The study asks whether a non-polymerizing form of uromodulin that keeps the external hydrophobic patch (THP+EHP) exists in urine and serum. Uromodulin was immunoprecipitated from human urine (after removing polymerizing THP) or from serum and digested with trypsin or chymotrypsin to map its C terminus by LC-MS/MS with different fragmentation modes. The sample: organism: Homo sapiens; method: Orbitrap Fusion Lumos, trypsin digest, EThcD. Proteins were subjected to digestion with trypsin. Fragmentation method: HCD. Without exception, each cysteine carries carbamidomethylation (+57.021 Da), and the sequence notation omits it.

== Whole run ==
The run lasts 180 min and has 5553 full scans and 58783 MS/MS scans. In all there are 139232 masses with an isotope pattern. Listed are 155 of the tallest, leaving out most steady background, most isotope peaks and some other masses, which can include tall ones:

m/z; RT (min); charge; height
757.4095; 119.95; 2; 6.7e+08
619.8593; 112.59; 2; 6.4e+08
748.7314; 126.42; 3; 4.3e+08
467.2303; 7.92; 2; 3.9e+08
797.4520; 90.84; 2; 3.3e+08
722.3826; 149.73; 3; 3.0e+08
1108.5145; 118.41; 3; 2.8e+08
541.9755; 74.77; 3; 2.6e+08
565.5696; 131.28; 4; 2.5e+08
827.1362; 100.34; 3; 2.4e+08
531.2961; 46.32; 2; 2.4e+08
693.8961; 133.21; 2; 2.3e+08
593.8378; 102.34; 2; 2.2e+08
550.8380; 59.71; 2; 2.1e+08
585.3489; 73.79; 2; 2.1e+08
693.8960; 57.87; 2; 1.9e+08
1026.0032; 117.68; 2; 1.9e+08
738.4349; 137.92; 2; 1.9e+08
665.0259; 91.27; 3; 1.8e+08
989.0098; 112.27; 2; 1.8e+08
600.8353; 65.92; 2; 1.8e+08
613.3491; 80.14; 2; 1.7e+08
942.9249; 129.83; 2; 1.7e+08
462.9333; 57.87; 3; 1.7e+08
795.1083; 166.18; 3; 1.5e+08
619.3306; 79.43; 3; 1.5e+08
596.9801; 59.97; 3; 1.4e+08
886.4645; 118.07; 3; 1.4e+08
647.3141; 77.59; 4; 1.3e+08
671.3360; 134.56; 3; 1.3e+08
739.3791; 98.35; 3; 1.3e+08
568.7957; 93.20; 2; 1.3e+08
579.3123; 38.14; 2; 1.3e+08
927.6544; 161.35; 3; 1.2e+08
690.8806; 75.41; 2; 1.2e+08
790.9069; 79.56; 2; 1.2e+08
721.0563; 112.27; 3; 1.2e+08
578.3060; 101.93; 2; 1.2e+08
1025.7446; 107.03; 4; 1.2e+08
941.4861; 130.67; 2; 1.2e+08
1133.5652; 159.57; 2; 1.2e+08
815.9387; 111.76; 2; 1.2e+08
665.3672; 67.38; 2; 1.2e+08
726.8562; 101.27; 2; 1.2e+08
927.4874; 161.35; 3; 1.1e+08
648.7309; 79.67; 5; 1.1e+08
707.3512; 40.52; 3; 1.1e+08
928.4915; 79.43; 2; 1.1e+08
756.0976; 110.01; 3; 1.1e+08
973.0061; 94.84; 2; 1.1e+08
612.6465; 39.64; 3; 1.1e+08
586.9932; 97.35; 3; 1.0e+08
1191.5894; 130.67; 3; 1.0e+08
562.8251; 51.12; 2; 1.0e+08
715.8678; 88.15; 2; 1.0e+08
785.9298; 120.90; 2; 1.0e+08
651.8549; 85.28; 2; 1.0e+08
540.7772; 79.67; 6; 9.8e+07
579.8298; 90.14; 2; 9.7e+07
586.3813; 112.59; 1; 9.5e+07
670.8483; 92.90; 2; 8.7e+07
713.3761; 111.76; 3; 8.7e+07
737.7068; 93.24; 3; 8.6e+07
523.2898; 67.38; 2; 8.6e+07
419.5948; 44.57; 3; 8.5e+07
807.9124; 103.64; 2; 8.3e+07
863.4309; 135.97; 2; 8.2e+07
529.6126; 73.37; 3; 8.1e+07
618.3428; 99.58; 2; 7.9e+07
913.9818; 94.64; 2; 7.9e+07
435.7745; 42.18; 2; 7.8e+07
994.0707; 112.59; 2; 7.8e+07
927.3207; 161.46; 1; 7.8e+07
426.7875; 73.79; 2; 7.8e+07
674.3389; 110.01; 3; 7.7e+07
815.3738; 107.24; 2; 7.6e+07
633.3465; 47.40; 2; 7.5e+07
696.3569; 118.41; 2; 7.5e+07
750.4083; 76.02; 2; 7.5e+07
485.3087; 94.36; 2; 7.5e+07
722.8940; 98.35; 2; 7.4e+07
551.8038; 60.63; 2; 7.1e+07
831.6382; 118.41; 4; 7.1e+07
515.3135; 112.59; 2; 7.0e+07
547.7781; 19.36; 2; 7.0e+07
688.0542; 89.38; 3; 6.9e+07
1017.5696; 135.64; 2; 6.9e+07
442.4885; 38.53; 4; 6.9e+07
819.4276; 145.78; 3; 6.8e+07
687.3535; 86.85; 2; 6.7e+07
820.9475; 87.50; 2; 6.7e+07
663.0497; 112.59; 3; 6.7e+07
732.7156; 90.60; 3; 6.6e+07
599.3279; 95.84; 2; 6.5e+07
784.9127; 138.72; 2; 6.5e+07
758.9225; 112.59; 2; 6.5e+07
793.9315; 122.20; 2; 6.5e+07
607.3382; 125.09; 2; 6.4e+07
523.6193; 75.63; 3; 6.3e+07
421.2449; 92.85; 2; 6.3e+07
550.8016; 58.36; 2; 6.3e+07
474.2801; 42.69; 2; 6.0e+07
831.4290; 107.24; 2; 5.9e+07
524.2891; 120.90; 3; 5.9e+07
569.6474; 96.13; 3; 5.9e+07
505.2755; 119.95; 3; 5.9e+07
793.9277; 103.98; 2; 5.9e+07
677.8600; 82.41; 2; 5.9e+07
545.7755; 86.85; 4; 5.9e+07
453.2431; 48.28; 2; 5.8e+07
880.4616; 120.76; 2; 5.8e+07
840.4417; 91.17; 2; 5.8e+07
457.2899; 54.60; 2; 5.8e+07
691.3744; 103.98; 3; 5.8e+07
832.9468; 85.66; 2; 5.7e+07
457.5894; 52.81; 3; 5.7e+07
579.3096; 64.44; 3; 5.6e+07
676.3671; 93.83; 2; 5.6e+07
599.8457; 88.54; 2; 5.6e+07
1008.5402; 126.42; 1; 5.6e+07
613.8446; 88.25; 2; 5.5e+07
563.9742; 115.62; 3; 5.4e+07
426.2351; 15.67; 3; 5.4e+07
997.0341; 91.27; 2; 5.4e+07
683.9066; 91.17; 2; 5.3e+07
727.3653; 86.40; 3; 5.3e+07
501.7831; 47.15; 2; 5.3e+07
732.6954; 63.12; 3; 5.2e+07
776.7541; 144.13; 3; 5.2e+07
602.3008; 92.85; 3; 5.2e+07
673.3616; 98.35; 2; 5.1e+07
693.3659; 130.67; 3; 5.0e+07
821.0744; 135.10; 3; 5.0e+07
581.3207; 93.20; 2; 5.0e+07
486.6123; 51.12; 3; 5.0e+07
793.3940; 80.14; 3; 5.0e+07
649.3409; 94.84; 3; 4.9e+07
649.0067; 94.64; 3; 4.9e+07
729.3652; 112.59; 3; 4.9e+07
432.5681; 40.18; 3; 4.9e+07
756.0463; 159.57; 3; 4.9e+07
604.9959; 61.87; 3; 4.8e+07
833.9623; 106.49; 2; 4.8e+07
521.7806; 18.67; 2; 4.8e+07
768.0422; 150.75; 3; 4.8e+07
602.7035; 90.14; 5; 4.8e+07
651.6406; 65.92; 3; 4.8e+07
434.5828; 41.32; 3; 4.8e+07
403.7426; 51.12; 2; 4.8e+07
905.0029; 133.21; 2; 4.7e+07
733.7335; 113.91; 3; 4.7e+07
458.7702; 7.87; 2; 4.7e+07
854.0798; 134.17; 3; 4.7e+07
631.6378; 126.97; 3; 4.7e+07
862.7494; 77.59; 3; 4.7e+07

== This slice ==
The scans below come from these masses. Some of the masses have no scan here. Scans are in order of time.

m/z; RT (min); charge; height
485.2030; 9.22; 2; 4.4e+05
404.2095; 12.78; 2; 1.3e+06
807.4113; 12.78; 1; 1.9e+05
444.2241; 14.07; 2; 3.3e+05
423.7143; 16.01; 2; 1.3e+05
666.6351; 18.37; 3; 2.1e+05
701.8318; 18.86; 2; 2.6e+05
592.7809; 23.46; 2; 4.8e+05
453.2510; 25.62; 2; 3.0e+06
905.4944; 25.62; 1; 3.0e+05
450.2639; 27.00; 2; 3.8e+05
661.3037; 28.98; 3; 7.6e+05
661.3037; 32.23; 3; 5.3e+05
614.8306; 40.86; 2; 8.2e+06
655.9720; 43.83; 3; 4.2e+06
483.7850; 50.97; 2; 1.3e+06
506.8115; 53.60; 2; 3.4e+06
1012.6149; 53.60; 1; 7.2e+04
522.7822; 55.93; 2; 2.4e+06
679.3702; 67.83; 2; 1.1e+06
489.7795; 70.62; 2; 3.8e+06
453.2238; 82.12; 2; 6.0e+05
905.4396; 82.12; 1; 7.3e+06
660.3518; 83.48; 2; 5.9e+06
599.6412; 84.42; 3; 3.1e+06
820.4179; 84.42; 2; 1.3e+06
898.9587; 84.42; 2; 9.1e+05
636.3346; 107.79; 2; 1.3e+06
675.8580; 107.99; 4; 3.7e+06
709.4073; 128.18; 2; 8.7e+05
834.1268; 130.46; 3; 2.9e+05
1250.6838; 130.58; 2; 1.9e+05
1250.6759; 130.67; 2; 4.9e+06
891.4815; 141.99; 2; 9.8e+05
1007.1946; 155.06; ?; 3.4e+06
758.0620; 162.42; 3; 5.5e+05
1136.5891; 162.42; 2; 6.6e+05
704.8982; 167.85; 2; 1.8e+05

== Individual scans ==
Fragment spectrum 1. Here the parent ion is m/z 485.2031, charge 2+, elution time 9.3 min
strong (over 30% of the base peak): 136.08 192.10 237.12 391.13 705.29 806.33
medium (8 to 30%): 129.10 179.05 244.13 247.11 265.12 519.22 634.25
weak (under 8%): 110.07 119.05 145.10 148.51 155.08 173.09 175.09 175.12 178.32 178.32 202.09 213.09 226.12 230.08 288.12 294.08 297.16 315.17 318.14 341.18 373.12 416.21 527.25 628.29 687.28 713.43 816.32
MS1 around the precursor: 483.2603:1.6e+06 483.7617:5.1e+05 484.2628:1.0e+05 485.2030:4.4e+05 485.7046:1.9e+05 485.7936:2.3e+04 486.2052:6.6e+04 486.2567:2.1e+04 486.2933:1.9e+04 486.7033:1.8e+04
Assignment: YTADKPDC
Certainty: 99%
Ions assigned: 136.08 = Y immonium | 145.10 = int TA-CO | 155.08 = int TA-H2O | 173.09 = int TA | 179.05 = y(1)+ | 213.09 = int PD | 237.12 = a(2)+ | 244.13 = int DK | 247.11 = b(2)-H2O+ | 265.12 = b(2)+ | 288.12 = int TAD | 294.08 = y(2)+ | 315.17 = int ADK | 318.14 = b(3)-H2O+ | 341.18 = int DKP | 373.12 = y(3)-H2O+ | 391.13 = y(3)+ | 416.21 = int TADK | 519.22 = y(4)+ | 634.25 = y(5)+ | 687.28 = y(6)-H2O+ | 705.29 = y(6)+ | 806.33 = y(7)+

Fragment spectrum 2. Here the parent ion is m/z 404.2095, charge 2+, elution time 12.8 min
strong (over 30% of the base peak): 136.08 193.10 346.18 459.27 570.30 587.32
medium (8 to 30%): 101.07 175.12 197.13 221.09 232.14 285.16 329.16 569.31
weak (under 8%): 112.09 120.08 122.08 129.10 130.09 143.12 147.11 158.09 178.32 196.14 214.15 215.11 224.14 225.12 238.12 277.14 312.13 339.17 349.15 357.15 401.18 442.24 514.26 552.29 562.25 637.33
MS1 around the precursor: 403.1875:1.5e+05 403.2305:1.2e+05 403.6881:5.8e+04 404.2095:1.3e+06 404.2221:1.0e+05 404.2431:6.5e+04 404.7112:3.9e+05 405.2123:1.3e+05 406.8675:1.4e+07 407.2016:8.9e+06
Assignment: GYQLNGR
Certainty: 90%
Ions assigned: 101.07 = Q immonium | 112.09 = R-NH3 immonium | 136.08 = Y immonium | 158.09 = y(1)-NH3+ | 175.12 = y(1)+ | 193.10 = a(2)+ | 215.11 = y(2)-NH3+ | 221.09 = b(2)+ | 232.14 = y(2)+ | 329.16 = y(3)-NH3+ | 346.18 = y(3)+ | 349.15 = b(3)+ | 442.24 = y(4)-NH3+ | 459.27 = y(4)+ | 570.30 = y(5)-NH3+ | 587.32 = y(5)+

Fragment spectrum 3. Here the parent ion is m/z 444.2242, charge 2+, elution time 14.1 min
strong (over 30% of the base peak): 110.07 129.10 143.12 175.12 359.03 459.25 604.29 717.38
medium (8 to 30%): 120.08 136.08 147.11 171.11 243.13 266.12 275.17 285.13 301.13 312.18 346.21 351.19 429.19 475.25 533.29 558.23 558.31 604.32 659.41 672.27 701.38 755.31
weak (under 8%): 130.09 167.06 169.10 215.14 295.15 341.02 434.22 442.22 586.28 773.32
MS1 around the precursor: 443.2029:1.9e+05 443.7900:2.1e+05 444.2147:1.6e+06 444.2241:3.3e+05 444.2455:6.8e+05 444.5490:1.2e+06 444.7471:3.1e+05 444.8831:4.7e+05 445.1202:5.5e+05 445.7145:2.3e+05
Assignment: ADPAVMQR
Certainty: 90%
Ions assigned: 175.12 = y(1)+ | 351.19 = y(6)++ | 434.22 = y(3)+ | 533.29 = y(4)+ | 604.32 = y(5)+ | 701.38 = y(6)+
Probable co-eluting peptide: AGHYENTVFHR (3+), giving 266.12 = b(3)+ | 312.18 = y(2)+ | 429.19 = b(4)+ | 459.25 = y(3)+ | 558.23 = b(5)+ | 558.31 = y(4)+ | 672.27 = b(6)+ | 773.32 = b(7)+

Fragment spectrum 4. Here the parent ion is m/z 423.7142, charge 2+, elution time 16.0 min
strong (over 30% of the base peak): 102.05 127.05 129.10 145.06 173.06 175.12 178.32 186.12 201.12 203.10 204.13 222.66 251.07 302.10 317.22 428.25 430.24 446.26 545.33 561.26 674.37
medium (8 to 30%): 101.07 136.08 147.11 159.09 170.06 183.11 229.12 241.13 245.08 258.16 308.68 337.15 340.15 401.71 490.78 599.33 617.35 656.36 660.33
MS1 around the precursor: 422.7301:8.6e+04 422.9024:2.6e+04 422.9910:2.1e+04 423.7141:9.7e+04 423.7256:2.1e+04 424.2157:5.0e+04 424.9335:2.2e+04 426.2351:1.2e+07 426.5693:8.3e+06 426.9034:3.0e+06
Assignment: GDEVELGK
Certainty: 98%
Ions assigned: 102.05 = E immonium | 129.10 = y(1)-H2O+ | 145.06 = a(2)+ | 147.11 = y(1)+ | 173.06 = b(2)+ | 186.12 = y(2)-H2O+ | 204.13 = y(2)+ | 302.10 = b(3)+ | 317.22 = y(3)+ | 428.25 = y(4)-H2O+ | 446.26 = y(4)+ | 545.33 = y(5)+ | 656.36 = y(6)-H2O+ | 674.37 = y(6)+

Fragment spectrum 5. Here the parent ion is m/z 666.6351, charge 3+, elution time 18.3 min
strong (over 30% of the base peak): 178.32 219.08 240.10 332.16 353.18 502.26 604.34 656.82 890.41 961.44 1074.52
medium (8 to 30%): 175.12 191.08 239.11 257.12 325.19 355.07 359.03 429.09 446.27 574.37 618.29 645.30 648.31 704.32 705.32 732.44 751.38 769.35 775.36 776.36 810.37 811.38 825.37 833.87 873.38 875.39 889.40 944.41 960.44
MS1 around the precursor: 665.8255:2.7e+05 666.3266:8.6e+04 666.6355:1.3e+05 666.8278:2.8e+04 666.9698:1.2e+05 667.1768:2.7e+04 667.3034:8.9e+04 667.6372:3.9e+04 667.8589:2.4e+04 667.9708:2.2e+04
Assignment: M[Oxidation]ALEGNDENEM[Oxidation]GTTAVKR
Certainty: 90%
Ions assigned: 175.12 = y(1)+ | 191.08 = a(2)+ | 219.08 = b(2)+ | 332.16 = b(3)+ | 574.37 = y(5)+ | 645.30 = parent-CH4SO+++ | 732.44 = y(7)+ | 769.35 = y(14)++ | 833.87 = y(15)++ | 890.41 = y(16)++
Probable co-eluting peptide: QQIANASDPTER (2+), giving 257.12 = b(2)+ | 502.26 = y(4)+ | 704.32 = y(6)+ | 775.36 = y(7)+ | 889.40 = y(8)+ | 960.44 = y(9)+

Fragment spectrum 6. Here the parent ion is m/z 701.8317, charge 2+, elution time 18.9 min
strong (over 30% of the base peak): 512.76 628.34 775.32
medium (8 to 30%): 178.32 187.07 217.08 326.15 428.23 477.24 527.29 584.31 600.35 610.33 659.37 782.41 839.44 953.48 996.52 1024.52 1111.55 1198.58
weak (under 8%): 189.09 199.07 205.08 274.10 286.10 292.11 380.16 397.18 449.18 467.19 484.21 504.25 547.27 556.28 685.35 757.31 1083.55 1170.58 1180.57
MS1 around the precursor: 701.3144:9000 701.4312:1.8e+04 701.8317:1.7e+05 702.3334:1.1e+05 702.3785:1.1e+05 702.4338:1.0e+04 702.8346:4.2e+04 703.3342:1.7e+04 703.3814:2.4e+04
Assignment: RVGDVTPGGNASSEG
Certainty: 99%
Ions assigned: 187.07 = y(2)-H2O+ | 189.09 = int SE-CO | 199.07 = int SE-H2O | 205.08 = y(2)+ | 217.08 = int SE | 274.10 = y(3)-H2O+ | 292.11 = y(3)+ | 326.15 = int PGGN | 397.18 = int PGGNA | 428.23 = b(4)+ | 477.24 = b(10)++ | 484.21 = int PGGNAS | 504.25 = b(11)-NH3++ | 512.76 = b(11)++ | 527.29 = b(5)+ | 547.27 = b(12)-H2O++ | 556.28 = b(12)++ | 600.35 = a(6)+ | 610.33 = b(6)-H2O+ | 628.34 = b(6)+ | 757.31 = y(9)-H2O+ | 775.32 = y(9)+ | 782.41 = b(8)+ | 839.44 = b(9)+ | 953.48 = b(10)+ | 996.52 = a(11)+ | 1024.52 = b(11)+ | 1083.55 = a(12)+ | 1111.55 = b(12)+ | 1170.58 = a(13)+ | 1180.57 = b(13)-H2O+ | 1198.58 = b(13)+

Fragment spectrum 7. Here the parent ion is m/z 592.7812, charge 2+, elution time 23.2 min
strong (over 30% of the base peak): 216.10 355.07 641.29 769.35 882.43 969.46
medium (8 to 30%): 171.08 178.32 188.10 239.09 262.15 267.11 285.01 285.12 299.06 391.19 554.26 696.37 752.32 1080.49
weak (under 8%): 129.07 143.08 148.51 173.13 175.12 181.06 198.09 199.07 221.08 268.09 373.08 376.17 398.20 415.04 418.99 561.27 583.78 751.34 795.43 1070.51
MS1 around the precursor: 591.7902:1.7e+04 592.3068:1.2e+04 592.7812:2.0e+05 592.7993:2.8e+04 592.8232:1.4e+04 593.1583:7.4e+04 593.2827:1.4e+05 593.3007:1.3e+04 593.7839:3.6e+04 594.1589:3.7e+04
Assignment: NTSLQSYESR
Certainty: 99%
Ions assigned: 175.12 = y(1)+ | 188.10 = a(2)+ | 198.09 = b(2)-H2O+ | 199.07 = b(2)-NH3+ | 216.10 = b(2)+ | 262.15 = y(2)+ | 285.12 = b(3)-H2O+ | 376.17 = y(6)-H2O++ | 391.19 = y(3)+ | 398.20 = b(4)-H2O+ | 554.26 = y(4)+ | 583.78 = parent-H2O++ | 641.29 = y(5)+ | 751.34 = y(6)-H2O+ | 752.32 = y(6)-NH3+ | 769.35 = y(6)+ | 882.43 = y(7)+ | 969.46 = y(8)+ | 1070.51 = y(9)+

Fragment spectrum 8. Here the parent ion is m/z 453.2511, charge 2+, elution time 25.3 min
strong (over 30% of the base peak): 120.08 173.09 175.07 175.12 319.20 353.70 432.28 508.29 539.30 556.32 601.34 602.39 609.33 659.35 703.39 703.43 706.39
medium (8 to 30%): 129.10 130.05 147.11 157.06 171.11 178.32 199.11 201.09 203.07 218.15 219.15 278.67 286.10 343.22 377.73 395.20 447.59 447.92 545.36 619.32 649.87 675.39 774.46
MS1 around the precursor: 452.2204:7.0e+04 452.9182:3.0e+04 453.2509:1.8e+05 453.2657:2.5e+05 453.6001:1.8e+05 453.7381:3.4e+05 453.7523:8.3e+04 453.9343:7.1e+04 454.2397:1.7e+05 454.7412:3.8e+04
Assignment: DSTGIITAK
Certainty: 99%
Ions assigned: 129.10 = y(1)-H2O+ | 147.11 = y(1)+ | 175.07 = a(2)+ | 203.07 = b(2)+ | 218.15 = y(2)+ | 286.10 = b(3)-H2O+ | 319.20 = y(3)+ | 343.22 = y(7)-H2O++ | 432.28 = y(4)+ | 545.36 = y(5)+ | 602.39 = y(6)+ | 703.43 = y(7)+

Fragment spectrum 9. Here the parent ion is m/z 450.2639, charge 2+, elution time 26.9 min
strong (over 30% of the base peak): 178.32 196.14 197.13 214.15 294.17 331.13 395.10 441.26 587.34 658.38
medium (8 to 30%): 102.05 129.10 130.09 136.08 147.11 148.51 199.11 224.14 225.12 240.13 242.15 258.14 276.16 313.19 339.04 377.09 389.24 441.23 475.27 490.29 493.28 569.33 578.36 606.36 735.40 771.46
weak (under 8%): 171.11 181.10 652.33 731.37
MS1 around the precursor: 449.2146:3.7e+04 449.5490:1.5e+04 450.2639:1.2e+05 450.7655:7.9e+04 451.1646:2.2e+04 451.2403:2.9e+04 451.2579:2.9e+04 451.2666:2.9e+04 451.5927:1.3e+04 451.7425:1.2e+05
Assignment: QLAPTIEK
Certainty: 99%
Ions assigned: 102.05 = E immonium | 129.10 = y(1)-H2O+ | 130.09 = y(1)-NH3+ | 147.11 = y(1)+ | 171.11 = int PT-CO | 181.10 = int PT-H2O | 199.11 = int PT | 214.15 = a(2)+ | 224.14 = b(2)-H2O+ | 225.12 = b(2)-NH3+ | 242.15 = b(2)+ | 258.14 = y(2)-H2O+ | 276.16 = y(2)+ | 294.17 = y(5)++ | 313.19 = b(3)+ | 389.24 = y(3)+ | 441.23 = int PTIE | 441.26 = parent-H2O++ | 490.29 = y(4)+ | 493.28 = b(5)-H2O+ | 569.33 = y(5)-H2O+ | 587.34 = y(5)+ | 606.36 = b(6)-H2O+ | 658.38 = y(6)+ | 735.40 = b(7)-H2O+ | 771.46 = y(7)+

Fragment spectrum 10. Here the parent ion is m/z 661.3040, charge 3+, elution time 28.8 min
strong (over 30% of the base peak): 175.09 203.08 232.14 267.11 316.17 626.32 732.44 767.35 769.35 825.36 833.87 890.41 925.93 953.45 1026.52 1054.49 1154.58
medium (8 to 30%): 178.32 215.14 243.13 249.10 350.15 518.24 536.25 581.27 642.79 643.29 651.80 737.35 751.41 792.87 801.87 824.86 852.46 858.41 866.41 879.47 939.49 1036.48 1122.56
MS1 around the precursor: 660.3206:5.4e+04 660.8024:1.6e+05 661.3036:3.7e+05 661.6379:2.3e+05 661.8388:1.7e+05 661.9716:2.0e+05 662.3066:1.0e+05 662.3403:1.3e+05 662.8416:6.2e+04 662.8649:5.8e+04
Assignment: MALEGNDENEM[Oxidation]GTTAVRK
Certainty: 75%
Not ruled out: MALEGNDENEM[Oxidation]GTTAVKR (10%)
More than one peptide fits the precursor and some of the fragments.
Ions assigned (best match): 175.09 = a(2)+ | 203.08 = b(2)+ | 215.14 = int LE-CO | 243.13 = int LE | 316.17 = b(3)+ | 732.44 = y(7)+ | 737.35 = y(14)-CH4SO++ | 769.35 = y(14)++ | 801.87 = y(15)-CH4SO++ | 824.86 = y(15)-H2O++ | 825.36 = y(15)-NH3++ | 833.87 = y(15)++ | 858.41 = y(16)-CH4SO++ | 879.47 = y(8)+ | 890.41 = y(16)++ | 925.93 = y(17)++ | 1122.56 = y(10)+
Probable co-eluting peptide: EHTSVWYADGR (2+), giving 232.14 = y(2)+ | 267.11 = b(2)+ | 581.27 = y(5)+ | 767.35 = y(6)+ | 866.41 = y(7)+ | 953.45 = y(8)+ | 1054.49 = y(9)+

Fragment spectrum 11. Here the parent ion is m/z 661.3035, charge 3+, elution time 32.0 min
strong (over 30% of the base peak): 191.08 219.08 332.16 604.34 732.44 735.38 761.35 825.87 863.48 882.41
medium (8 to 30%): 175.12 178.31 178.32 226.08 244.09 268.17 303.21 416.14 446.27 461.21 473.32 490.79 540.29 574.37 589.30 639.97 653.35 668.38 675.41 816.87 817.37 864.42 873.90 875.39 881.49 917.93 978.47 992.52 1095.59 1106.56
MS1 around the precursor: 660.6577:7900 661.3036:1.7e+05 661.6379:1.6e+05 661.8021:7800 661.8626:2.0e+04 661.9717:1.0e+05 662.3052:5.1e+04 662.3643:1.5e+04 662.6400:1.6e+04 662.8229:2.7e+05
Relative to scan 5, the neutral mass is about 15.99 Da lighter. The peaks in common include that scan's b(2)+, b(3)+, y(1)+, y(5)+ and y(7)+. Moved by the same mass, divided by the ion's charge: that scan's y(14)++ to 761.35, y(15)++ to 825.87, y(16)++ to 882.41.
Assignment: M[Oxidation]ALEGNDENEMGTTAVKR
Certainty: 80%
Not ruled out: M[Oxidation]ALEGNDENEMGTTAVRK (20%)
More than one peptide fits the precursor and some of the fragments.
Ions assigned (best match): 175.12 = y(1)+ | 191.08 = a(2)+ | 219.08 = b(2)+ | 226.08 = int EN-H2O | 244.09 = int EN | 268.17 = b(3)-CH4SO+ | 303.21 = y(2)+ | 332.16 = b(3)+ | 416.14 = int EGND | 461.21 = b(4)+ | 473.32 = y(4)+ | 574.37 = y(5)+ | 639.97 = parent-CH4SO+++ | 675.41 = y(6)+ | 732.44 = y(7)+ | 761.35 = y(14)++ | 816.87 = y(15)-H2O++ | 817.37 = y(15)-NH3++ | 825.87 = y(15)++ | 863.48 = y(8)+ | 873.90 = y(16)-NH3++ | 882.41 = y(16)++ | 917.93 = y(17)++ | 992.52 = y(9)+ | 1106.56 = y(10)+

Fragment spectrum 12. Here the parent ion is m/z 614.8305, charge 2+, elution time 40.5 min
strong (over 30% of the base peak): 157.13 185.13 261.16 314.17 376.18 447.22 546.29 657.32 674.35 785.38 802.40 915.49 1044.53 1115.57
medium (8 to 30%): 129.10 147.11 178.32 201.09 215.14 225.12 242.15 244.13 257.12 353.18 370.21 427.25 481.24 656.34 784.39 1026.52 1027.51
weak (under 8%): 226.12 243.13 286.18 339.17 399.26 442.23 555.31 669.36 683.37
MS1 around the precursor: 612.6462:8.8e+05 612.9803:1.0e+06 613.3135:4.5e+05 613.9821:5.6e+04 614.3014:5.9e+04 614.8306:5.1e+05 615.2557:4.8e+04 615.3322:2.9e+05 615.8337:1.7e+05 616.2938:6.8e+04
Assignment: LAELQQVADNK
Certainty: 99%
Ions assigned: 129.10 = y(1)-H2O+ | 147.11 = y(1)+ | 157.13 = a(2)+ | 185.13 = b(2)+ | 201.09 = int AE | 215.14 = int EL-CO | 225.12 = int EL-H2O | 242.15 = int LQ | 243.13 = int EL | 244.13 = y(2)-NH3+ | 257.12 = int QQ | 261.16 = y(2)+ | 286.18 = a(3)+ | 314.17 = b(3)+ | 370.21 = int LQQ | 376.18 = y(3)+ | 399.26 = a(4)+ | 427.25 = b(4)+ | 442.23 = int AELQ | 447.22 = y(4)+ | 546.29 = y(5)+ | 555.31 = b(5)+ | 656.34 = y(6)-H2O+ | 657.32 = y(6)-NH3+ | 674.35 = y(6)+ | 683.37 = b(6)+ | 784.39 = y(7)-H2O+ | 785.38 = y(7)-NH3+ | 802.40 = y(7)+ | 915.49 = y(8)+ | 1026.52 = y(9)-H2O+ | 1027.51 = y(9)-NH3+ | 1044.53 = y(9)+ | 1115.57 = y(10)+

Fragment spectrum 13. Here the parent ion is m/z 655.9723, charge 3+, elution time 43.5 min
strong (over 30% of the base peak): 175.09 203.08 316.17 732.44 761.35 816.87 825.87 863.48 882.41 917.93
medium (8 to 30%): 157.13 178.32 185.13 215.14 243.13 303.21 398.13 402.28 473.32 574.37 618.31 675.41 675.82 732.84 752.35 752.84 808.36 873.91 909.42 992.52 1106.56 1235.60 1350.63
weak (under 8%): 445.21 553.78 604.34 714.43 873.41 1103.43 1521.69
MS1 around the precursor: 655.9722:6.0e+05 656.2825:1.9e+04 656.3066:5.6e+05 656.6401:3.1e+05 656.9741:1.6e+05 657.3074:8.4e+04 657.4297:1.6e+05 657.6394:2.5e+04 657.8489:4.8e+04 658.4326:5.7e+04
Assignment: MALEGNDENEMGTTAVRK
Certainty: 75%
Not ruled out: MALEGNDENEMGTTAVKR (15%)
More than one peptide fits the precursor and some of the fragments.
Ions assigned (best match): 157.13 = int AL-CO | 175.09 = a(2)+ | 185.13 = int AL | 203.08 = b(2)+ | 215.14 = int LE-CO | 243.13 = int LE | 303.21 = y(2)+ | 316.17 = b(3)+ | 402.28 = y(3)+ | 445.21 = b(4)+ | 473.32 = y(4)+ | 553.78 = y(10)++ | 574.37 = y(5)+ | 618.31 = y(11)++ | 675.41 = y(6)+ | 675.82 = y(12)++ | 714.43 = y(7)-H2O+ | 732.44 = y(7)+ | 732.84 = y(13)++ | 752.35 = y(14)-H2O++ | 752.84 = y(14)-NH3++ | 761.35 = y(14)++ | 816.87 = y(15)-H2O++ | 825.87 = y(15)++ | 863.48 = y(8)+ | 873.41 = y(16)-H2O++ | 873.91 = y(16)-NH3++ | 882.41 = y(16)++ | 909.42 = y(17)-NH3++ | 917.93 = y(17)++ | 992.52 = y(9)+ | 1103.43 = b(10)+ | 1106.56 = y(10)+ | 1235.60 = y(11)+ | 1350.63 = y(12)+ | 1521.69 = y(14)+

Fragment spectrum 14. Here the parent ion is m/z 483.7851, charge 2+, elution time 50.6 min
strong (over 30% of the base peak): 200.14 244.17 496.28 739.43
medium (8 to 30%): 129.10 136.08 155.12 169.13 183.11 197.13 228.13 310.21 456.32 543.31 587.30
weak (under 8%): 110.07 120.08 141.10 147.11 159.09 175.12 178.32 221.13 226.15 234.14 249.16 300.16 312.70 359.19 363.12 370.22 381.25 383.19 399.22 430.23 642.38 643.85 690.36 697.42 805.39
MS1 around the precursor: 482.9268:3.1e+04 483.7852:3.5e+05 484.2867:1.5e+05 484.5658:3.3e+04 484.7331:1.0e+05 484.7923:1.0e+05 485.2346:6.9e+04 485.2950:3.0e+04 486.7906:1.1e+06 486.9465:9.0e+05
Assignment: NIPVLADPK
Certainty: 99%
Ions assigned: 129.10 = y(1)-H2O+ | 147.11 = y(1)+ | 169.13 = int PV-CO | 197.13 = int PV | 200.14 = a(2)+ | 226.15 = y(2)-H2O+ | 228.13 = b(2)+ | 244.17 = y(2)+ | 300.16 = int LAD | 310.21 = int IPV | 359.19 = y(3)+ | 370.22 = y(7)++ | 381.25 = int PVLA | 399.22 = int VLAD | 430.23 = y(4)+ | 496.28 = int PVLAD | 543.31 = y(5)+ | 642.38 = y(6)+ | 739.43 = y(7)+

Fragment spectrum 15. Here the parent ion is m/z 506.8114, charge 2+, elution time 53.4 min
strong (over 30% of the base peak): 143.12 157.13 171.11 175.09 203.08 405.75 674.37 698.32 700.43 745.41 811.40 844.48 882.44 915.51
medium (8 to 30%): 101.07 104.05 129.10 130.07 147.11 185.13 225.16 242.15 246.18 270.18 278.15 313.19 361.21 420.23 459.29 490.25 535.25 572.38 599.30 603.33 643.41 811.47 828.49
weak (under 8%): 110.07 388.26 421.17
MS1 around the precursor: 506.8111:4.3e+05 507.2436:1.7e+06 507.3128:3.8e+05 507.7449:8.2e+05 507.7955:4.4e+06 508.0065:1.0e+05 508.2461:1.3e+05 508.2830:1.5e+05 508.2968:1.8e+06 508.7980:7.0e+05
Assignment: ALQGALAQLK
Certainty: 99%
Ions assigned: 101.07 = Q immonium | 129.10 = y(1)-H2O+ | 147.11 = y(1)+ | 157.13 = a(2)+ | 185.13 = b(2)+ | 242.15 = int GAL | 313.19 = b(3)+ | 388.26 = y(3)+ | 459.29 = y(4)+ | 572.38 = y(5)+ | 643.41 = y(6)+ | 700.43 = y(7)+ | 811.47 = y(8)-NH3+ | 828.49 = y(8)+
Probable co-eluting peptide: VAVAALEDVK (2+), giving 171.11 = b(2)+ | 246.18 = y(2)+ | 270.18 = b(3)+ | 361.21 = y(3)+ | 490.25 = y(4)+ | 603.33 = y(5)+ | 674.37 = y(6)+ | 745.41 = y(7)+ | 844.48 = y(8)+ | 915.51 = y(9)+

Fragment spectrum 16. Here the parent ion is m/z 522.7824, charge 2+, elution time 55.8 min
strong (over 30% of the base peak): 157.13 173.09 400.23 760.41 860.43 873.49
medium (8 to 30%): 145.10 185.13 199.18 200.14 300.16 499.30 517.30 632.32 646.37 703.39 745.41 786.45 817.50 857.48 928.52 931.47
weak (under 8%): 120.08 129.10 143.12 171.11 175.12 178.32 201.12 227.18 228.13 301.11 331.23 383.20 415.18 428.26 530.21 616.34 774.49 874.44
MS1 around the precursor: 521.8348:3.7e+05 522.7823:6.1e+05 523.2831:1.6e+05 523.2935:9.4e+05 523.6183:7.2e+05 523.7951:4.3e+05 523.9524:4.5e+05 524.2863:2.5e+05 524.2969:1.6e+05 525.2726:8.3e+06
Assignment: LADIDADLAK
Certainty: 99%
Ions assigned: 129.10 = y(1)-H2O+ | 157.13 = a(2)+ | 185.13 = b(2)+ | 200.14 = y(2)-H2O+ | 201.12 = y(2)-NH3+ | 300.16 = b(3)+ | 331.23 = y(3)+ | 415.18 = int ADID | 517.30 = y(5)+ | 632.32 = y(6)+ | 745.41 = y(7)+ | 860.43 = y(8)+ | 931.47 = y(9)+
Probable co-eluting peptide: TALGGFVPQR (2+), giving 173.09 = b(2)+ | 175.12 = y(1)+ | 400.23 = y(3)+ | 499.30 = y(4)+ | 646.37 = y(5)+ | 703.39 = y(6)+ | 760.41 = y(7)+ | 873.49 = y(8)+

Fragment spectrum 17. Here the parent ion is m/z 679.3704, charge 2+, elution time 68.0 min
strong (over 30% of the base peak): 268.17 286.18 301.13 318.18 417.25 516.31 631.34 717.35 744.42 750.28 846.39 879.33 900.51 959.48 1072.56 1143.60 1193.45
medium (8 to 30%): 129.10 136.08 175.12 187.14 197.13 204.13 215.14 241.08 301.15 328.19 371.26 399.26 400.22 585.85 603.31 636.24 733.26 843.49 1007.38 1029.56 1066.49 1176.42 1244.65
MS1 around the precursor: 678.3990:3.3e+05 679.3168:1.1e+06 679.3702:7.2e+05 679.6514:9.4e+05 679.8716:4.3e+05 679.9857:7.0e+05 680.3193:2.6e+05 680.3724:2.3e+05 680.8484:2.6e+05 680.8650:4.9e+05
Assignment: ITALIENGELER
Certainty: 99%
Ions assigned: 175.12 = y(1)+ | 187.14 = a(2)+ | 197.13 = b(2)-H2O+ | 215.14 = b(2)+ | 268.17 = b(3)-H2O+ | 286.18 = b(3)+ | 371.26 = a(4)+ | 399.26 = b(4)+ | 400.22 = y(3)-NH3+ | 417.25 = y(3)+ | 603.31 = y(5)+ | 717.35 = y(6)+ | 846.39 = y(7)+ | 959.48 = y(8)+ | 1072.56 = y(9)+ | 1143.60 = y(10)+ | 1244.65 = y(11)+
Probable co-eluting peptide: YHGYDNEQEGVLDVVNGK (3+), giving 204.13 = y(2)+ | 301.13 = b(2)+ | 318.18 = y(3)+ | 516.31 = y(5)+ | 631.34 = y(6)+ | 636.24 = b(5)+ | 744.42 = y(7)+ | 750.28 = b(6)+ | 843.49 = y(8)+ | 879.33 = b(7)+ | 900.51 = y(9)+ | 1007.38 = b(8)+ | 1029.56 = y(10)+ | 1193.45 = b(10)+

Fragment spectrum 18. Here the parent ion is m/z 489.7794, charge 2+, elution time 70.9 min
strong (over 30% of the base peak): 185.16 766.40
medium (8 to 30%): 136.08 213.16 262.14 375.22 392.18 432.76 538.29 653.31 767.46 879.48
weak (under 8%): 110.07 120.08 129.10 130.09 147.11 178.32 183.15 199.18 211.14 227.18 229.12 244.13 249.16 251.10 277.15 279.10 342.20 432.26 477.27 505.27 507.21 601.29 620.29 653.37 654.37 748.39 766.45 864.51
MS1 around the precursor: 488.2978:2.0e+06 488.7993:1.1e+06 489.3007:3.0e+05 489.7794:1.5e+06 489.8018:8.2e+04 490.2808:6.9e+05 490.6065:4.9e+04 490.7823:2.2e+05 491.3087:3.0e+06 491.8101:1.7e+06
Assignment: VIIDYLDK
Certainty: 99%
Ions assigned: 129.10 = y(1)-H2O+ | 130.09 = y(1)-NH3+ | 136.08 = Y immonium | 147.11 = y(1)+ | 185.16 = a(2)+ | 199.18 = int II-CO | 213.16 = b(2)+ | 227.18 = int II | 229.12 = int ID | 244.13 = y(2)-H2O+ | 249.16 = int YL-CO | 251.10 = int DY-CO | 262.14 = y(2)+ | 277.15 = int YL | 279.10 = int DY | 342.20 = int IID | 375.22 = y(3)+ | 392.18 = int IDY | 505.27 = int IIDY | 507.21 = int DYLD | 538.29 = y(4)+ | 653.31 = y(5)+ | 748.39 = y(6)-H2O+ | 766.40 = y(6)+ | 879.48 = y(7)+

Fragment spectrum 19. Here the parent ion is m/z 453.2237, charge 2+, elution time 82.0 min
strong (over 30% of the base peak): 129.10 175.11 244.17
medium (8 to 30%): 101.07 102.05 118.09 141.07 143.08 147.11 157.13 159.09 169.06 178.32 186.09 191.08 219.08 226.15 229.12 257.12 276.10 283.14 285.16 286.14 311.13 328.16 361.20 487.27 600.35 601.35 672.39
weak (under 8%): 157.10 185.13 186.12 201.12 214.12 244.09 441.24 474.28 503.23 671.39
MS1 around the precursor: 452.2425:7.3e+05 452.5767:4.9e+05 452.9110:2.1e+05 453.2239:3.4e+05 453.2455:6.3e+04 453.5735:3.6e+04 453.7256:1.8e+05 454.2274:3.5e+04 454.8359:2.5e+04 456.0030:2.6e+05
Assignment: SMGLNVEGV
Certainty: 99%
Ions assigned: 102.05 = E immonium | 118.09 = y(1)+ | 157.10 = y(2)-H2O+ | 175.11 = y(2)+ | 191.08 = a(2)+ | 219.08 = b(2)+ | 276.10 = b(3)+ | 286.14 = y(3)-H2O+ | 503.23 = b(5)+
Probable co-eluting peptide: ANAALDQAIGWPK (3+), giving 147.11 = y(1)+ | 186.09 = b(2)+ | 244.17 = y(2)+ | 257.12 = b(3)+ | 328.16 = b(4)+ | 441.24 = b(5)+ | 487.27 = y(4)+ | 600.35 = y(5)+ | 671.39 = y(6)+

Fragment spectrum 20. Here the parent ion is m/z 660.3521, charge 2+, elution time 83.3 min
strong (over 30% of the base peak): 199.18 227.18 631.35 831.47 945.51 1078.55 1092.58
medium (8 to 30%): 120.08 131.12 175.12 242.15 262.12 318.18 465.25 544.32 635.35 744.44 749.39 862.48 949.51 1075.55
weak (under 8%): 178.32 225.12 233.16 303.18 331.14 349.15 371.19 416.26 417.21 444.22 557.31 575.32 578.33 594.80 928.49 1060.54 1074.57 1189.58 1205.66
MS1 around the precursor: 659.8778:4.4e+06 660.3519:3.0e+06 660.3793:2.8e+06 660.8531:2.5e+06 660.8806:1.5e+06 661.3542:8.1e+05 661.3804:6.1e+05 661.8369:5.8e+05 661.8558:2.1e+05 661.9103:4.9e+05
Assignment: LQESLNGLFGGGK
Certainty: 99%
Ions assigned: 120.08 = F immonium | 225.12 = b(2)-NH3+ | 242.15 = b(2)+ | 262.12 = int FGG | 318.18 = y(4)+ | 371.19 = b(3)+ | 465.25 = y(5)+ | 578.33 = y(6)+ | 594.80 = y(12)-H2O++ | 635.35 = y(7)+ | 749.39 = y(8)+ | 862.48 = y(9)+ | 949.51 = y(10)+ | 1060.54 = y(11)-H2O+ | 1078.55 = y(11)+ | 1189.58 = y(12)-NH3+
Probable co-eluting peptide: IIFNSISQLQR (2+), giving 175.12 = y(1)+ | 227.18 = b(2)+ | 303.18 = y(2)+ | 416.26 = y(3)+ | 544.32 = y(4)+ | 575.32 = b(5)+ | 631.35 = y(5)+ | 744.44 = y(6)+ | 831.47 = y(7)+ | 945.51 = y(8)+ | 1092.58 = y(9)+ | 1205.66 = y(10)+

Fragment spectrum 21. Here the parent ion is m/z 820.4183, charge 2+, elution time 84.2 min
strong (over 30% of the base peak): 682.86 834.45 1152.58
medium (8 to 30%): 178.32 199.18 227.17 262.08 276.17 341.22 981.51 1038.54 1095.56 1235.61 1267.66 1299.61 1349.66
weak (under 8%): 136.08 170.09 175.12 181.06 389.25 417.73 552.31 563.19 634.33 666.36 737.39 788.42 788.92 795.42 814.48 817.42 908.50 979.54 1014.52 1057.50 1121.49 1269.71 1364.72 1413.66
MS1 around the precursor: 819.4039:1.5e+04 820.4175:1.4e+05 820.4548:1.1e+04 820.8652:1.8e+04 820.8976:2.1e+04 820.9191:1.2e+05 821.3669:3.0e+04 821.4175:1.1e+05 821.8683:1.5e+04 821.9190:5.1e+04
Assignment: LINM[Oxidation]GGGFPANYITR
Certainty: 99%
Ions assigned: 136.08 = Y immonium | 175.12 = y(1)+ | 199.18 = a(2)+ | 227.17 = b(2)+ | 262.08 = int NM[Oxidation] | 276.17 = y(2)+ | 341.22 = b(3)+ | 389.25 = y(3)+ | 417.73 = y(7)++ | 552.31 = y(4)+ | 666.36 = y(5)+ | 737.39 = y(6)+ | 788.42 = parent-CH4SO++ | 788.92 = parent-CH4SO++ isotope | 817.42 = y(7)-NH3+ | 834.45 = y(7)+ | 981.51 = y(8)+ | 1038.54 = y(9)+ | 1095.56 = y(10)+ | 1152.58 = y(11)+ | 1235.61 = y(12)-CH4SO+ | 1299.61 = y(12)+ | 1349.66 = y(13)-CH4SO+ | 1413.66 = y(13)+

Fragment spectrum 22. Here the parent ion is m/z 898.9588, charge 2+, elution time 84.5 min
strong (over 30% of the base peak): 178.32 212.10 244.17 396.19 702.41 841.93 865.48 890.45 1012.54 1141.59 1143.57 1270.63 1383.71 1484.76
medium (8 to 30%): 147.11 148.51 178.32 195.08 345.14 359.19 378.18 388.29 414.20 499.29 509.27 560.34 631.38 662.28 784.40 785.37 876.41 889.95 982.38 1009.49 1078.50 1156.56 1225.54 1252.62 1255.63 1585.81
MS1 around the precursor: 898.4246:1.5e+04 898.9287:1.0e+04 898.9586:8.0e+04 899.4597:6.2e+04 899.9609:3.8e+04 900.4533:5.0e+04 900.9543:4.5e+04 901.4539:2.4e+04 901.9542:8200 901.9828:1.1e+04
Assignment: NPTTLEEFYAAGDKLK
Certainty: 99%
Ions assigned: 147.11 = y(1)+ | 195.08 = b(2)-NH3+ | 212.10 = b(2)+ | 388.29 = y(3)+ | 396.19 = b(4)-H2O+ | 414.20 = b(4)+ | 509.27 = b(5)-H2O+ | 560.34 = y(5)+ | 631.38 = y(6)+ | 702.41 = y(7)+ | 784.40 = y(14)-H2O++ | 785.37 = b(7)+ | 841.93 = y(15)++ | 865.48 = y(8)+ | 889.95 = parent-H2O++ | 890.45 = parent-NH3++ | 1012.54 = y(9)+ | 1141.59 = y(10)+ | 1252.62 = y(11)-H2O+ | 1270.63 = y(11)+ | 1383.71 = y(12)+ | 1484.76 = y(13)+ | 1585.81 = y(14)+

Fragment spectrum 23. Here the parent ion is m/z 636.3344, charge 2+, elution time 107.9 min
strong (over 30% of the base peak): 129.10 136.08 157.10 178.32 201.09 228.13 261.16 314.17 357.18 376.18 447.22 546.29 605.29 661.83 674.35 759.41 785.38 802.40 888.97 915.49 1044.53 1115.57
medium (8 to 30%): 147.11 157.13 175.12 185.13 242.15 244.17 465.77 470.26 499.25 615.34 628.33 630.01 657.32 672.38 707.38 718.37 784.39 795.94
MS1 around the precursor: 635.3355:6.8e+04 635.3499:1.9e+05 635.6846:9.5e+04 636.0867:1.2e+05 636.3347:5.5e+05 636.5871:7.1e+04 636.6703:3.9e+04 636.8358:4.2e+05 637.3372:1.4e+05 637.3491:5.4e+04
Relative to scan 12, the neutral mass is about 43.01 Da heavier. The peaks in common include scan 12's y(3)+, y(4)+, y(5)+, y(6)+, y(7)+, y(8)+, y(9)+ and y(10)+. Shifted by that mass: that scan's b(2)+ to 228.13, b(3)+ to 357.18, b(4)+ to 470.26.
Assignment: [Carbamyl]-LAELQQVADNK
Certainty: 90%
Ions assigned: 129.10 = a(1)+ | 147.11 = y(1)+ | 157.10 = b(1)+ | 201.09 = int AE | 228.13 = b(2)+ | 242.15 = int LQ | 261.16 = y(2)+ | 314.17 = int AEL | 357.18 = b(3)+ | 376.18 = y(3)+ | 447.22 = y(4)+ | 470.26 = b(4)+ | 499.25 = int ELQQ | 546.29 = y(5)+ | 657.32 = y(6)-NH3+ | 674.35 = y(6)+ | 784.39 = y(7)-H2O+ | 785.38 = y(7)-NH3+ | 802.40 = y(7)+ | 915.49 = y(8)+ | 1044.53 = y(9)+ | 1115.57 = y(10)+

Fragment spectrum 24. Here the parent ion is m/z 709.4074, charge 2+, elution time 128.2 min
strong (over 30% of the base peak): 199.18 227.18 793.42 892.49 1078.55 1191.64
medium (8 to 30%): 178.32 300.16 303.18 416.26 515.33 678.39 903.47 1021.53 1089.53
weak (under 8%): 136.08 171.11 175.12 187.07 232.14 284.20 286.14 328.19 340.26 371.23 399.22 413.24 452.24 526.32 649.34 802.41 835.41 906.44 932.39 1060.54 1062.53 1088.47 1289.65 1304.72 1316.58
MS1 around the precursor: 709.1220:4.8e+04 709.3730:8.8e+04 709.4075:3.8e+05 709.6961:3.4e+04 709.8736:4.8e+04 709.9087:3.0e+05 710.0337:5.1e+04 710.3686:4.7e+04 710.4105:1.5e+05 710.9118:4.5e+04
Assignment: LLLGEVDYVLAGR
Certainty: 99%
Ions assigned: 136.08 = Y immonium | 171.11 = int LG | 175.12 = y(1)+ | 187.07 = int GE | 199.18 = a(2)+ | 227.18 = b(2)+ | 232.14 = y(2)+ | 284.20 = int LLG | 286.14 = int GEV | 300.16 = int LGE | 303.18 = y(3)+ | 340.26 = b(3)+ | 399.22 = int LGEV | 413.24 = int LLGE | 416.26 = y(4)+ | 515.33 = y(5)+ | 526.32 = b(5)+ | 678.39 = y(6)+ | 793.42 = y(7)+ | 892.49 = y(8)+ | 1021.53 = y(9)+ | 1060.54 = y(10)-H2O+ | 1078.55 = y(10)+ | 1191.64 = y(11)+ | 1304.72 = y(12)+
Probable co-eluting peptide: GHQVNIGEAVGVIAAQSIGEPGTQLTMR (4+), giving 649.34 = b(6)+ | 835.41 = b(8)+ | 903.47 = y(8)+ | 906.44 = b(9)+ | 1062.53 = b(11)+ | 1089.53 = y(10)+ | 1289.65 = y(12)+

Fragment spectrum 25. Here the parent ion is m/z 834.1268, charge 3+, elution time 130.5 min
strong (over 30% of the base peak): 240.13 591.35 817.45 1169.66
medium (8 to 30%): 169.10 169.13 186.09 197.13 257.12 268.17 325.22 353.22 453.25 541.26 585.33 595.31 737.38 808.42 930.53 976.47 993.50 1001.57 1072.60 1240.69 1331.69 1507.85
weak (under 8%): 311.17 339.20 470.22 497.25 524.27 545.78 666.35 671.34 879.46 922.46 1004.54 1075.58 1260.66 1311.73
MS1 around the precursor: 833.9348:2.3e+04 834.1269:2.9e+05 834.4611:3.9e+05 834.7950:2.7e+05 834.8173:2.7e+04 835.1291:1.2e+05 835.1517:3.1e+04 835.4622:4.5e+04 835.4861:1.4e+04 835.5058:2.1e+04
Assignment: ANAPVPTEAAAPVAAPAALPEPSLFK
Certainty: 90%
Ions assigned: 169.10 = int AP | 169.13 = int PV-CO | 186.09 = b(2)+ | 197.13 = int PV | 240.13 = int AAP | 257.12 = b(3)+ | 268.17 = int APV | 311.17 = int AAAP | 339.20 = int AAPV | 353.22 = int PAAL | 453.25 = b(5)+ | 470.22 = int PTEAA | 524.27 = int PVPTE | 541.26 = int PTEAAA | 585.33 = y(11)++ | 591.35 = y(5)+ | 671.34 = int PEPSLF | 817.45 = y(7)+ | 922.46 = b(10)+ | 930.53 = y(8)+ | 976.47 = b(11)-NH3+ | 993.50 = b(11)+ | 1001.57 = y(9)+ | 1072.60 = y(10)+ | 1169.66 = y(11)+ | 1240.69 = y(12)+ | 1260.66 = b(14)+ | 1311.73 = y(13)+ | 1331.69 = b(15)+ | 1507.85 = y(15)+

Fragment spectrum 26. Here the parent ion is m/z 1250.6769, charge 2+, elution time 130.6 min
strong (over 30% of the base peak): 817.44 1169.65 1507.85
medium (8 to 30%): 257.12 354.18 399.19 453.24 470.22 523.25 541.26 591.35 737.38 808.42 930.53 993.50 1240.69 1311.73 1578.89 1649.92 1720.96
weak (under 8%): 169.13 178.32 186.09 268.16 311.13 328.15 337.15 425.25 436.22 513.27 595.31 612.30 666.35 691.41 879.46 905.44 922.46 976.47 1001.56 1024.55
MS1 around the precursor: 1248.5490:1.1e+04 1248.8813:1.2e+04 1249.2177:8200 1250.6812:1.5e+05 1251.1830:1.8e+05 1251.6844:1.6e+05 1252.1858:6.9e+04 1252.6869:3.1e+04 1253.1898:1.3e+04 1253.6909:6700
The same neutral mass as scan 25, at another charge and at about the same time. The peaks in common include scan 25's y(5)+, y(7)+, y(8)+, y(9)+, y(11)+, y(12)+, y(13)+ and y(15)+.
Assignment: ANAPVPTEAAAPVAAPAALPEPSLFK
Certainty: 99%
Ions assigned: 186.09 = b(2)+ | 257.12 = b(3)+ | 268.16 = int APV | 328.15 = int PTE | 337.15 = b(4)-NH3+ | 354.18 = b(4)+ | 399.19 = int PTEA | 425.25 = a(5)+ | 436.22 = b(5)-NH3+ | 453.24 = b(5)+ | 470.22 = int PTEAA | 541.26 = int PTEAAA | 591.35 = y(5)+ | 595.31 = int PVPTEA | 817.44 = y(7)+ | 905.44 = b(10)-NH3+ | 922.46 = b(10)+ | 930.53 = y(8)+ | 976.47 = b(11)-NH3+ | 993.50 = b(11)+ | 1001.56 = y(9)+ | 1024.55 = y(21)++ | 1169.65 = y(11)+ | 1240.69 = y(12)+ | 1311.73 = y(13)+ | 1507.85 = y(15)+ | 1578.89 = y(16)+ | 1649.92 = y(17)+ | 1720.96 = y(18)+

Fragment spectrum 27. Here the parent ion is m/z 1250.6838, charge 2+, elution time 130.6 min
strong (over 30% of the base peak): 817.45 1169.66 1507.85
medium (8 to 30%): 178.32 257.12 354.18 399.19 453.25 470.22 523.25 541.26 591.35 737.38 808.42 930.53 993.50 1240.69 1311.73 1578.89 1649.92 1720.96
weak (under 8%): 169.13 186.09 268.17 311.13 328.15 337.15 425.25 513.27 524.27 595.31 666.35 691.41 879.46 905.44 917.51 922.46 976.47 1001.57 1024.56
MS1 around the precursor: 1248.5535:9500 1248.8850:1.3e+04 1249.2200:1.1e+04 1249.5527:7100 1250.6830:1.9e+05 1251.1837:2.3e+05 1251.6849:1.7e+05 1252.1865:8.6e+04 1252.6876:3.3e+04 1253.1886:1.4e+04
The same neutral mass as scan 25, at another charge and at about the same time. Shared peaks include scan 25's y(5)+, y(7)+, y(8)+, y(9)+, y(11)+, y(12)+, y(13)+ and y(15)+.
Assignment: ANAPVPTEAAAPVAAPAALPEPSLFK
Certainty: 90%
Ions assigned: 186.09 = b(2)+ | 257.12 = b(3)+ | 268.17 = int APV | 328.15 = int PTE | 337.15 = b(4)-NH3+ | 354.18 = b(4)+ | 399.19 = int PTEA | 425.25 = a(5)+ | 453.25 = b(5)+ | 470.22 = int PTEAA | 524.27 = int PVPTE | 541.26 = int PTEAAA | 591.35 = y(5)+ | 595.31 = int PVPTEA | 817.45 = y(7)+ | 905.44 = b(10)-NH3+ | 922.46 = b(10)+ | 930.53 = y(8)+ | 976.47 = b(11)-NH3+ | 993.50 = b(11)+ | 1001.57 = y(9)+ | 1024.56 = y(21)++ | 1169.66 = y(11)+ | 1240.69 = y(12)+ | 1311.73 = y(13)+ | 1507.85 = y(15)+ | 1578.89 = y(16)+ | 1649.92 = y(17)+ | 1720.96 = y(18)+

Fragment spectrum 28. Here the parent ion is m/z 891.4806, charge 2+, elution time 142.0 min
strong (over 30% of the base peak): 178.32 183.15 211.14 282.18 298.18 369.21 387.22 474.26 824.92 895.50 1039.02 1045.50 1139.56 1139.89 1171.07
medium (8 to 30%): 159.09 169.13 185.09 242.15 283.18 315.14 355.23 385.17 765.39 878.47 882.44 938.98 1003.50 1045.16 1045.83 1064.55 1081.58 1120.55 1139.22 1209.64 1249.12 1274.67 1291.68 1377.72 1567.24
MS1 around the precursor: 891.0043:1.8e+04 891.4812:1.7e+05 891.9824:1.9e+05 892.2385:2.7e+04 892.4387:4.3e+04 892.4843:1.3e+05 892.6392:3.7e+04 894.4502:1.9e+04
Assignment: QLIQQNGLWQVSPLAS
Certainty: 90%
Ions assigned: 159.09 = W immonium | 242.15 = b(2)+ | 282.18 = int PLA | 298.18 = int SPL | 355.23 = b(3)+ | 369.21 = y(4)-H2O+ | 387.22 = y(4)+ | 474.26 = y(5)+ | 765.39 = b(7)-NH3+ | 878.47 = b(8)-NH3+ | 895.50 = b(8)+ | 1064.55 = b(9)-NH3+ | 1081.58 = b(9)+ | 1209.64 = b(10)+ | 1291.68 = b(11)-NH3+ | 1377.72 = b(12)-H2O+

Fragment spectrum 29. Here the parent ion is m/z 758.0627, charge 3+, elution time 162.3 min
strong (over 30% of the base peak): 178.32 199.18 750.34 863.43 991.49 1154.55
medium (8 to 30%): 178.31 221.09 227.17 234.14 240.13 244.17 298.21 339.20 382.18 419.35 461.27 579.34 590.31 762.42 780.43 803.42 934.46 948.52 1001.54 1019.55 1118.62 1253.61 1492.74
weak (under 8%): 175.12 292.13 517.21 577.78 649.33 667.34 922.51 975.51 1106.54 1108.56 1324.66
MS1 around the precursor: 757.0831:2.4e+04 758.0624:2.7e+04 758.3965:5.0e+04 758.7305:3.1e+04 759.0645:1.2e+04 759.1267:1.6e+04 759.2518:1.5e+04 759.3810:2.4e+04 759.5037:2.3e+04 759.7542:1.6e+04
Assignment: LIAYFATPAAVYGAICENLSK
Certainty: 99%
Ions assigned: 199.18 = a(2)+ | 221.09 = int YG | 227.17 = b(2)+ | 234.14 = y(2)+ | 240.13 = int PAA | 292.13 = int YGA | 298.21 = b(3)+ | 339.20 = int PAAV | 382.18 = int AYF | 461.27 = b(4)+ | 517.21 = int ICEN | 577.78 = y(10)++ | 590.31 = y(5)+ | 750.34 = y(6)+ | 762.42 = b(7)-H2O+ | 780.43 = b(7)+ | 863.43 = y(7)+ | 934.46 = y(8)+ | 948.52 = b(9)+ | 991.49 = y(9)+ | 1001.54 = b(10)-H2O+ | 1019.55 = b(10)+ | 1118.62 = b(11)+ | 1154.55 = y(10)+ | 1253.61 = y(11)+ | 1324.66 = y(12)+ | 1492.74 = y(14)+

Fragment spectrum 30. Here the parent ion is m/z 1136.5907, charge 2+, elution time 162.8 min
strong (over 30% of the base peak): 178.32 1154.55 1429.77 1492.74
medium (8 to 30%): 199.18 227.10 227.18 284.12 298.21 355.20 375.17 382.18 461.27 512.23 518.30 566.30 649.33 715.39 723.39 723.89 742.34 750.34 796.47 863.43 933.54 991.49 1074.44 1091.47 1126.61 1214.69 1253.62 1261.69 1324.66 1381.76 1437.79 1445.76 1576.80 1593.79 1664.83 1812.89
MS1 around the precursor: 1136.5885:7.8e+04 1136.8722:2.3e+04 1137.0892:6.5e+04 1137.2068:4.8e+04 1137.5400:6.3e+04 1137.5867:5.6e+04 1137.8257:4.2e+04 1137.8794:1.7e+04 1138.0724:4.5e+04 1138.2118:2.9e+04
Same neutral mass as scan 29, at another charge. The peaks in common include scan 29's b(4)+, y(6)+, y(7)+, y(9)+, y(10)+, y(11)+, y(12)+ and y(14)+.
Assignment: LIAYFATPAAVYGAICENLSK
Certainty: 99%
Ions assigned: 199.18 = a(2)+ | 227.18 = b(2)+ | 298.21 = b(3)+ | 382.18 = int AYF | 461.27 = b(4)+ | 750.34 = y(6)+ | 863.43 = y(7)+ | 991.49 = y(9)+ | 1154.55 = y(10)+ | 1253.62 = y(11)+ | 1324.66 = y(12)+ | 1492.74 = y(14)+ | 1593.79 = y(15)+ | 1664.83 = y(16)+
Probable co-eluting peptide: TTDVTGNCELPEGVEMVM[Oxidation]PGDNIQMTVTLIK (3+), giving 933.54 = y(8)+ | 1091.47 = b(10)+ | 1429.77 = y(13)+ | 1576.80 = y(14)+

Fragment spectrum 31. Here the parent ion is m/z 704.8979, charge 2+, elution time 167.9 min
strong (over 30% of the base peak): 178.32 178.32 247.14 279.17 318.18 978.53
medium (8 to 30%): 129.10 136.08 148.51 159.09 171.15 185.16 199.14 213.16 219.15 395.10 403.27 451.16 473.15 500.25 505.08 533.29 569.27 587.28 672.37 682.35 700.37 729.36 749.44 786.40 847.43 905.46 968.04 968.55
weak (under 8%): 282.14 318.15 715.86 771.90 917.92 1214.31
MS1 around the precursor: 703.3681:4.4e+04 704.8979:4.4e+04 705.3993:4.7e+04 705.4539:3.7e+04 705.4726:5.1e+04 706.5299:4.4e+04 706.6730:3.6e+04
Assignment: no reliable match

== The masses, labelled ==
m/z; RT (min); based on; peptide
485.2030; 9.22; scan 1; YTADKPDC
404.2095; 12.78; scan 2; GYQLNGR
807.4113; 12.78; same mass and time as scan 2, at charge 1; GYQLNGR
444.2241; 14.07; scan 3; ADPAVMQR
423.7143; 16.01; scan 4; GDEVELGK
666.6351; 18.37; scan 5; M[Oxidation]ALEGNDENEM[Oxidation]GTTAVKR
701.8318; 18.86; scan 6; RVGDVTPGGNASSEG
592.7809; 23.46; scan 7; NTSLQSYESR
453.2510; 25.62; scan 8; DSTGIITAK
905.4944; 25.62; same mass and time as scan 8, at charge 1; DSTGIITAK
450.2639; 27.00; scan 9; QLAPTIEK
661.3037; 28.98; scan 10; MALEGNDENEM[Oxidation]GTTAVRK (uncertain)
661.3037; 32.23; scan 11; M[Oxidation]ALEGNDENEMGTTAVKR (uncertain)
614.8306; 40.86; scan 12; LAELQQVADNK
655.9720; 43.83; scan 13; MALEGNDENEMGTTAVRK (uncertain)
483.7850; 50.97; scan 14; NIPVLADPK
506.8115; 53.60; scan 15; ALQGALAQLK
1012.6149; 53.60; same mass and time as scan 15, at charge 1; ALQGALAQLK
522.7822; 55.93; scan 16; LADIDADLAK
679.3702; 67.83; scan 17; ITALIENGELER
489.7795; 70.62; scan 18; VIIDYLDK
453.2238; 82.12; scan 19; SMGLNVEGV
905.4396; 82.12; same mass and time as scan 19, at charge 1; SMGLNVEGV
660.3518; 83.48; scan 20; LQESLNGLFGGGK
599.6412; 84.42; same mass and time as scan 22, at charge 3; NPTTLEEFYAAGDKLK
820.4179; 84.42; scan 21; LINM[Oxidation]GGGFPANYITR
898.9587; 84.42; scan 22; NPTTLEEFYAAGDKLK
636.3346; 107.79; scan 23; [Carbamyl]-LAELQQVADNK
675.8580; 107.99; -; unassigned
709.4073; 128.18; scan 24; LLLGEVDYVLAGR
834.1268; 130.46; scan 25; ANAPVPTEAAAPVAAPAALPEPSLFK
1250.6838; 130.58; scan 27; ANAPVPTEAAAPVAAPAALPEPSLFK
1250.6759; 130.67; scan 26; ANAPVPTEAAAPVAAPAALPEPSLFK
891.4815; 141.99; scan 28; QLIQQNGLWQVSPLAS
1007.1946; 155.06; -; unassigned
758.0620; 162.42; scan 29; LIAYFATPAAVYGAICENLSK
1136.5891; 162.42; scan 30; LIAYFATPAAVYGAICENLSK
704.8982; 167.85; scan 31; unassigned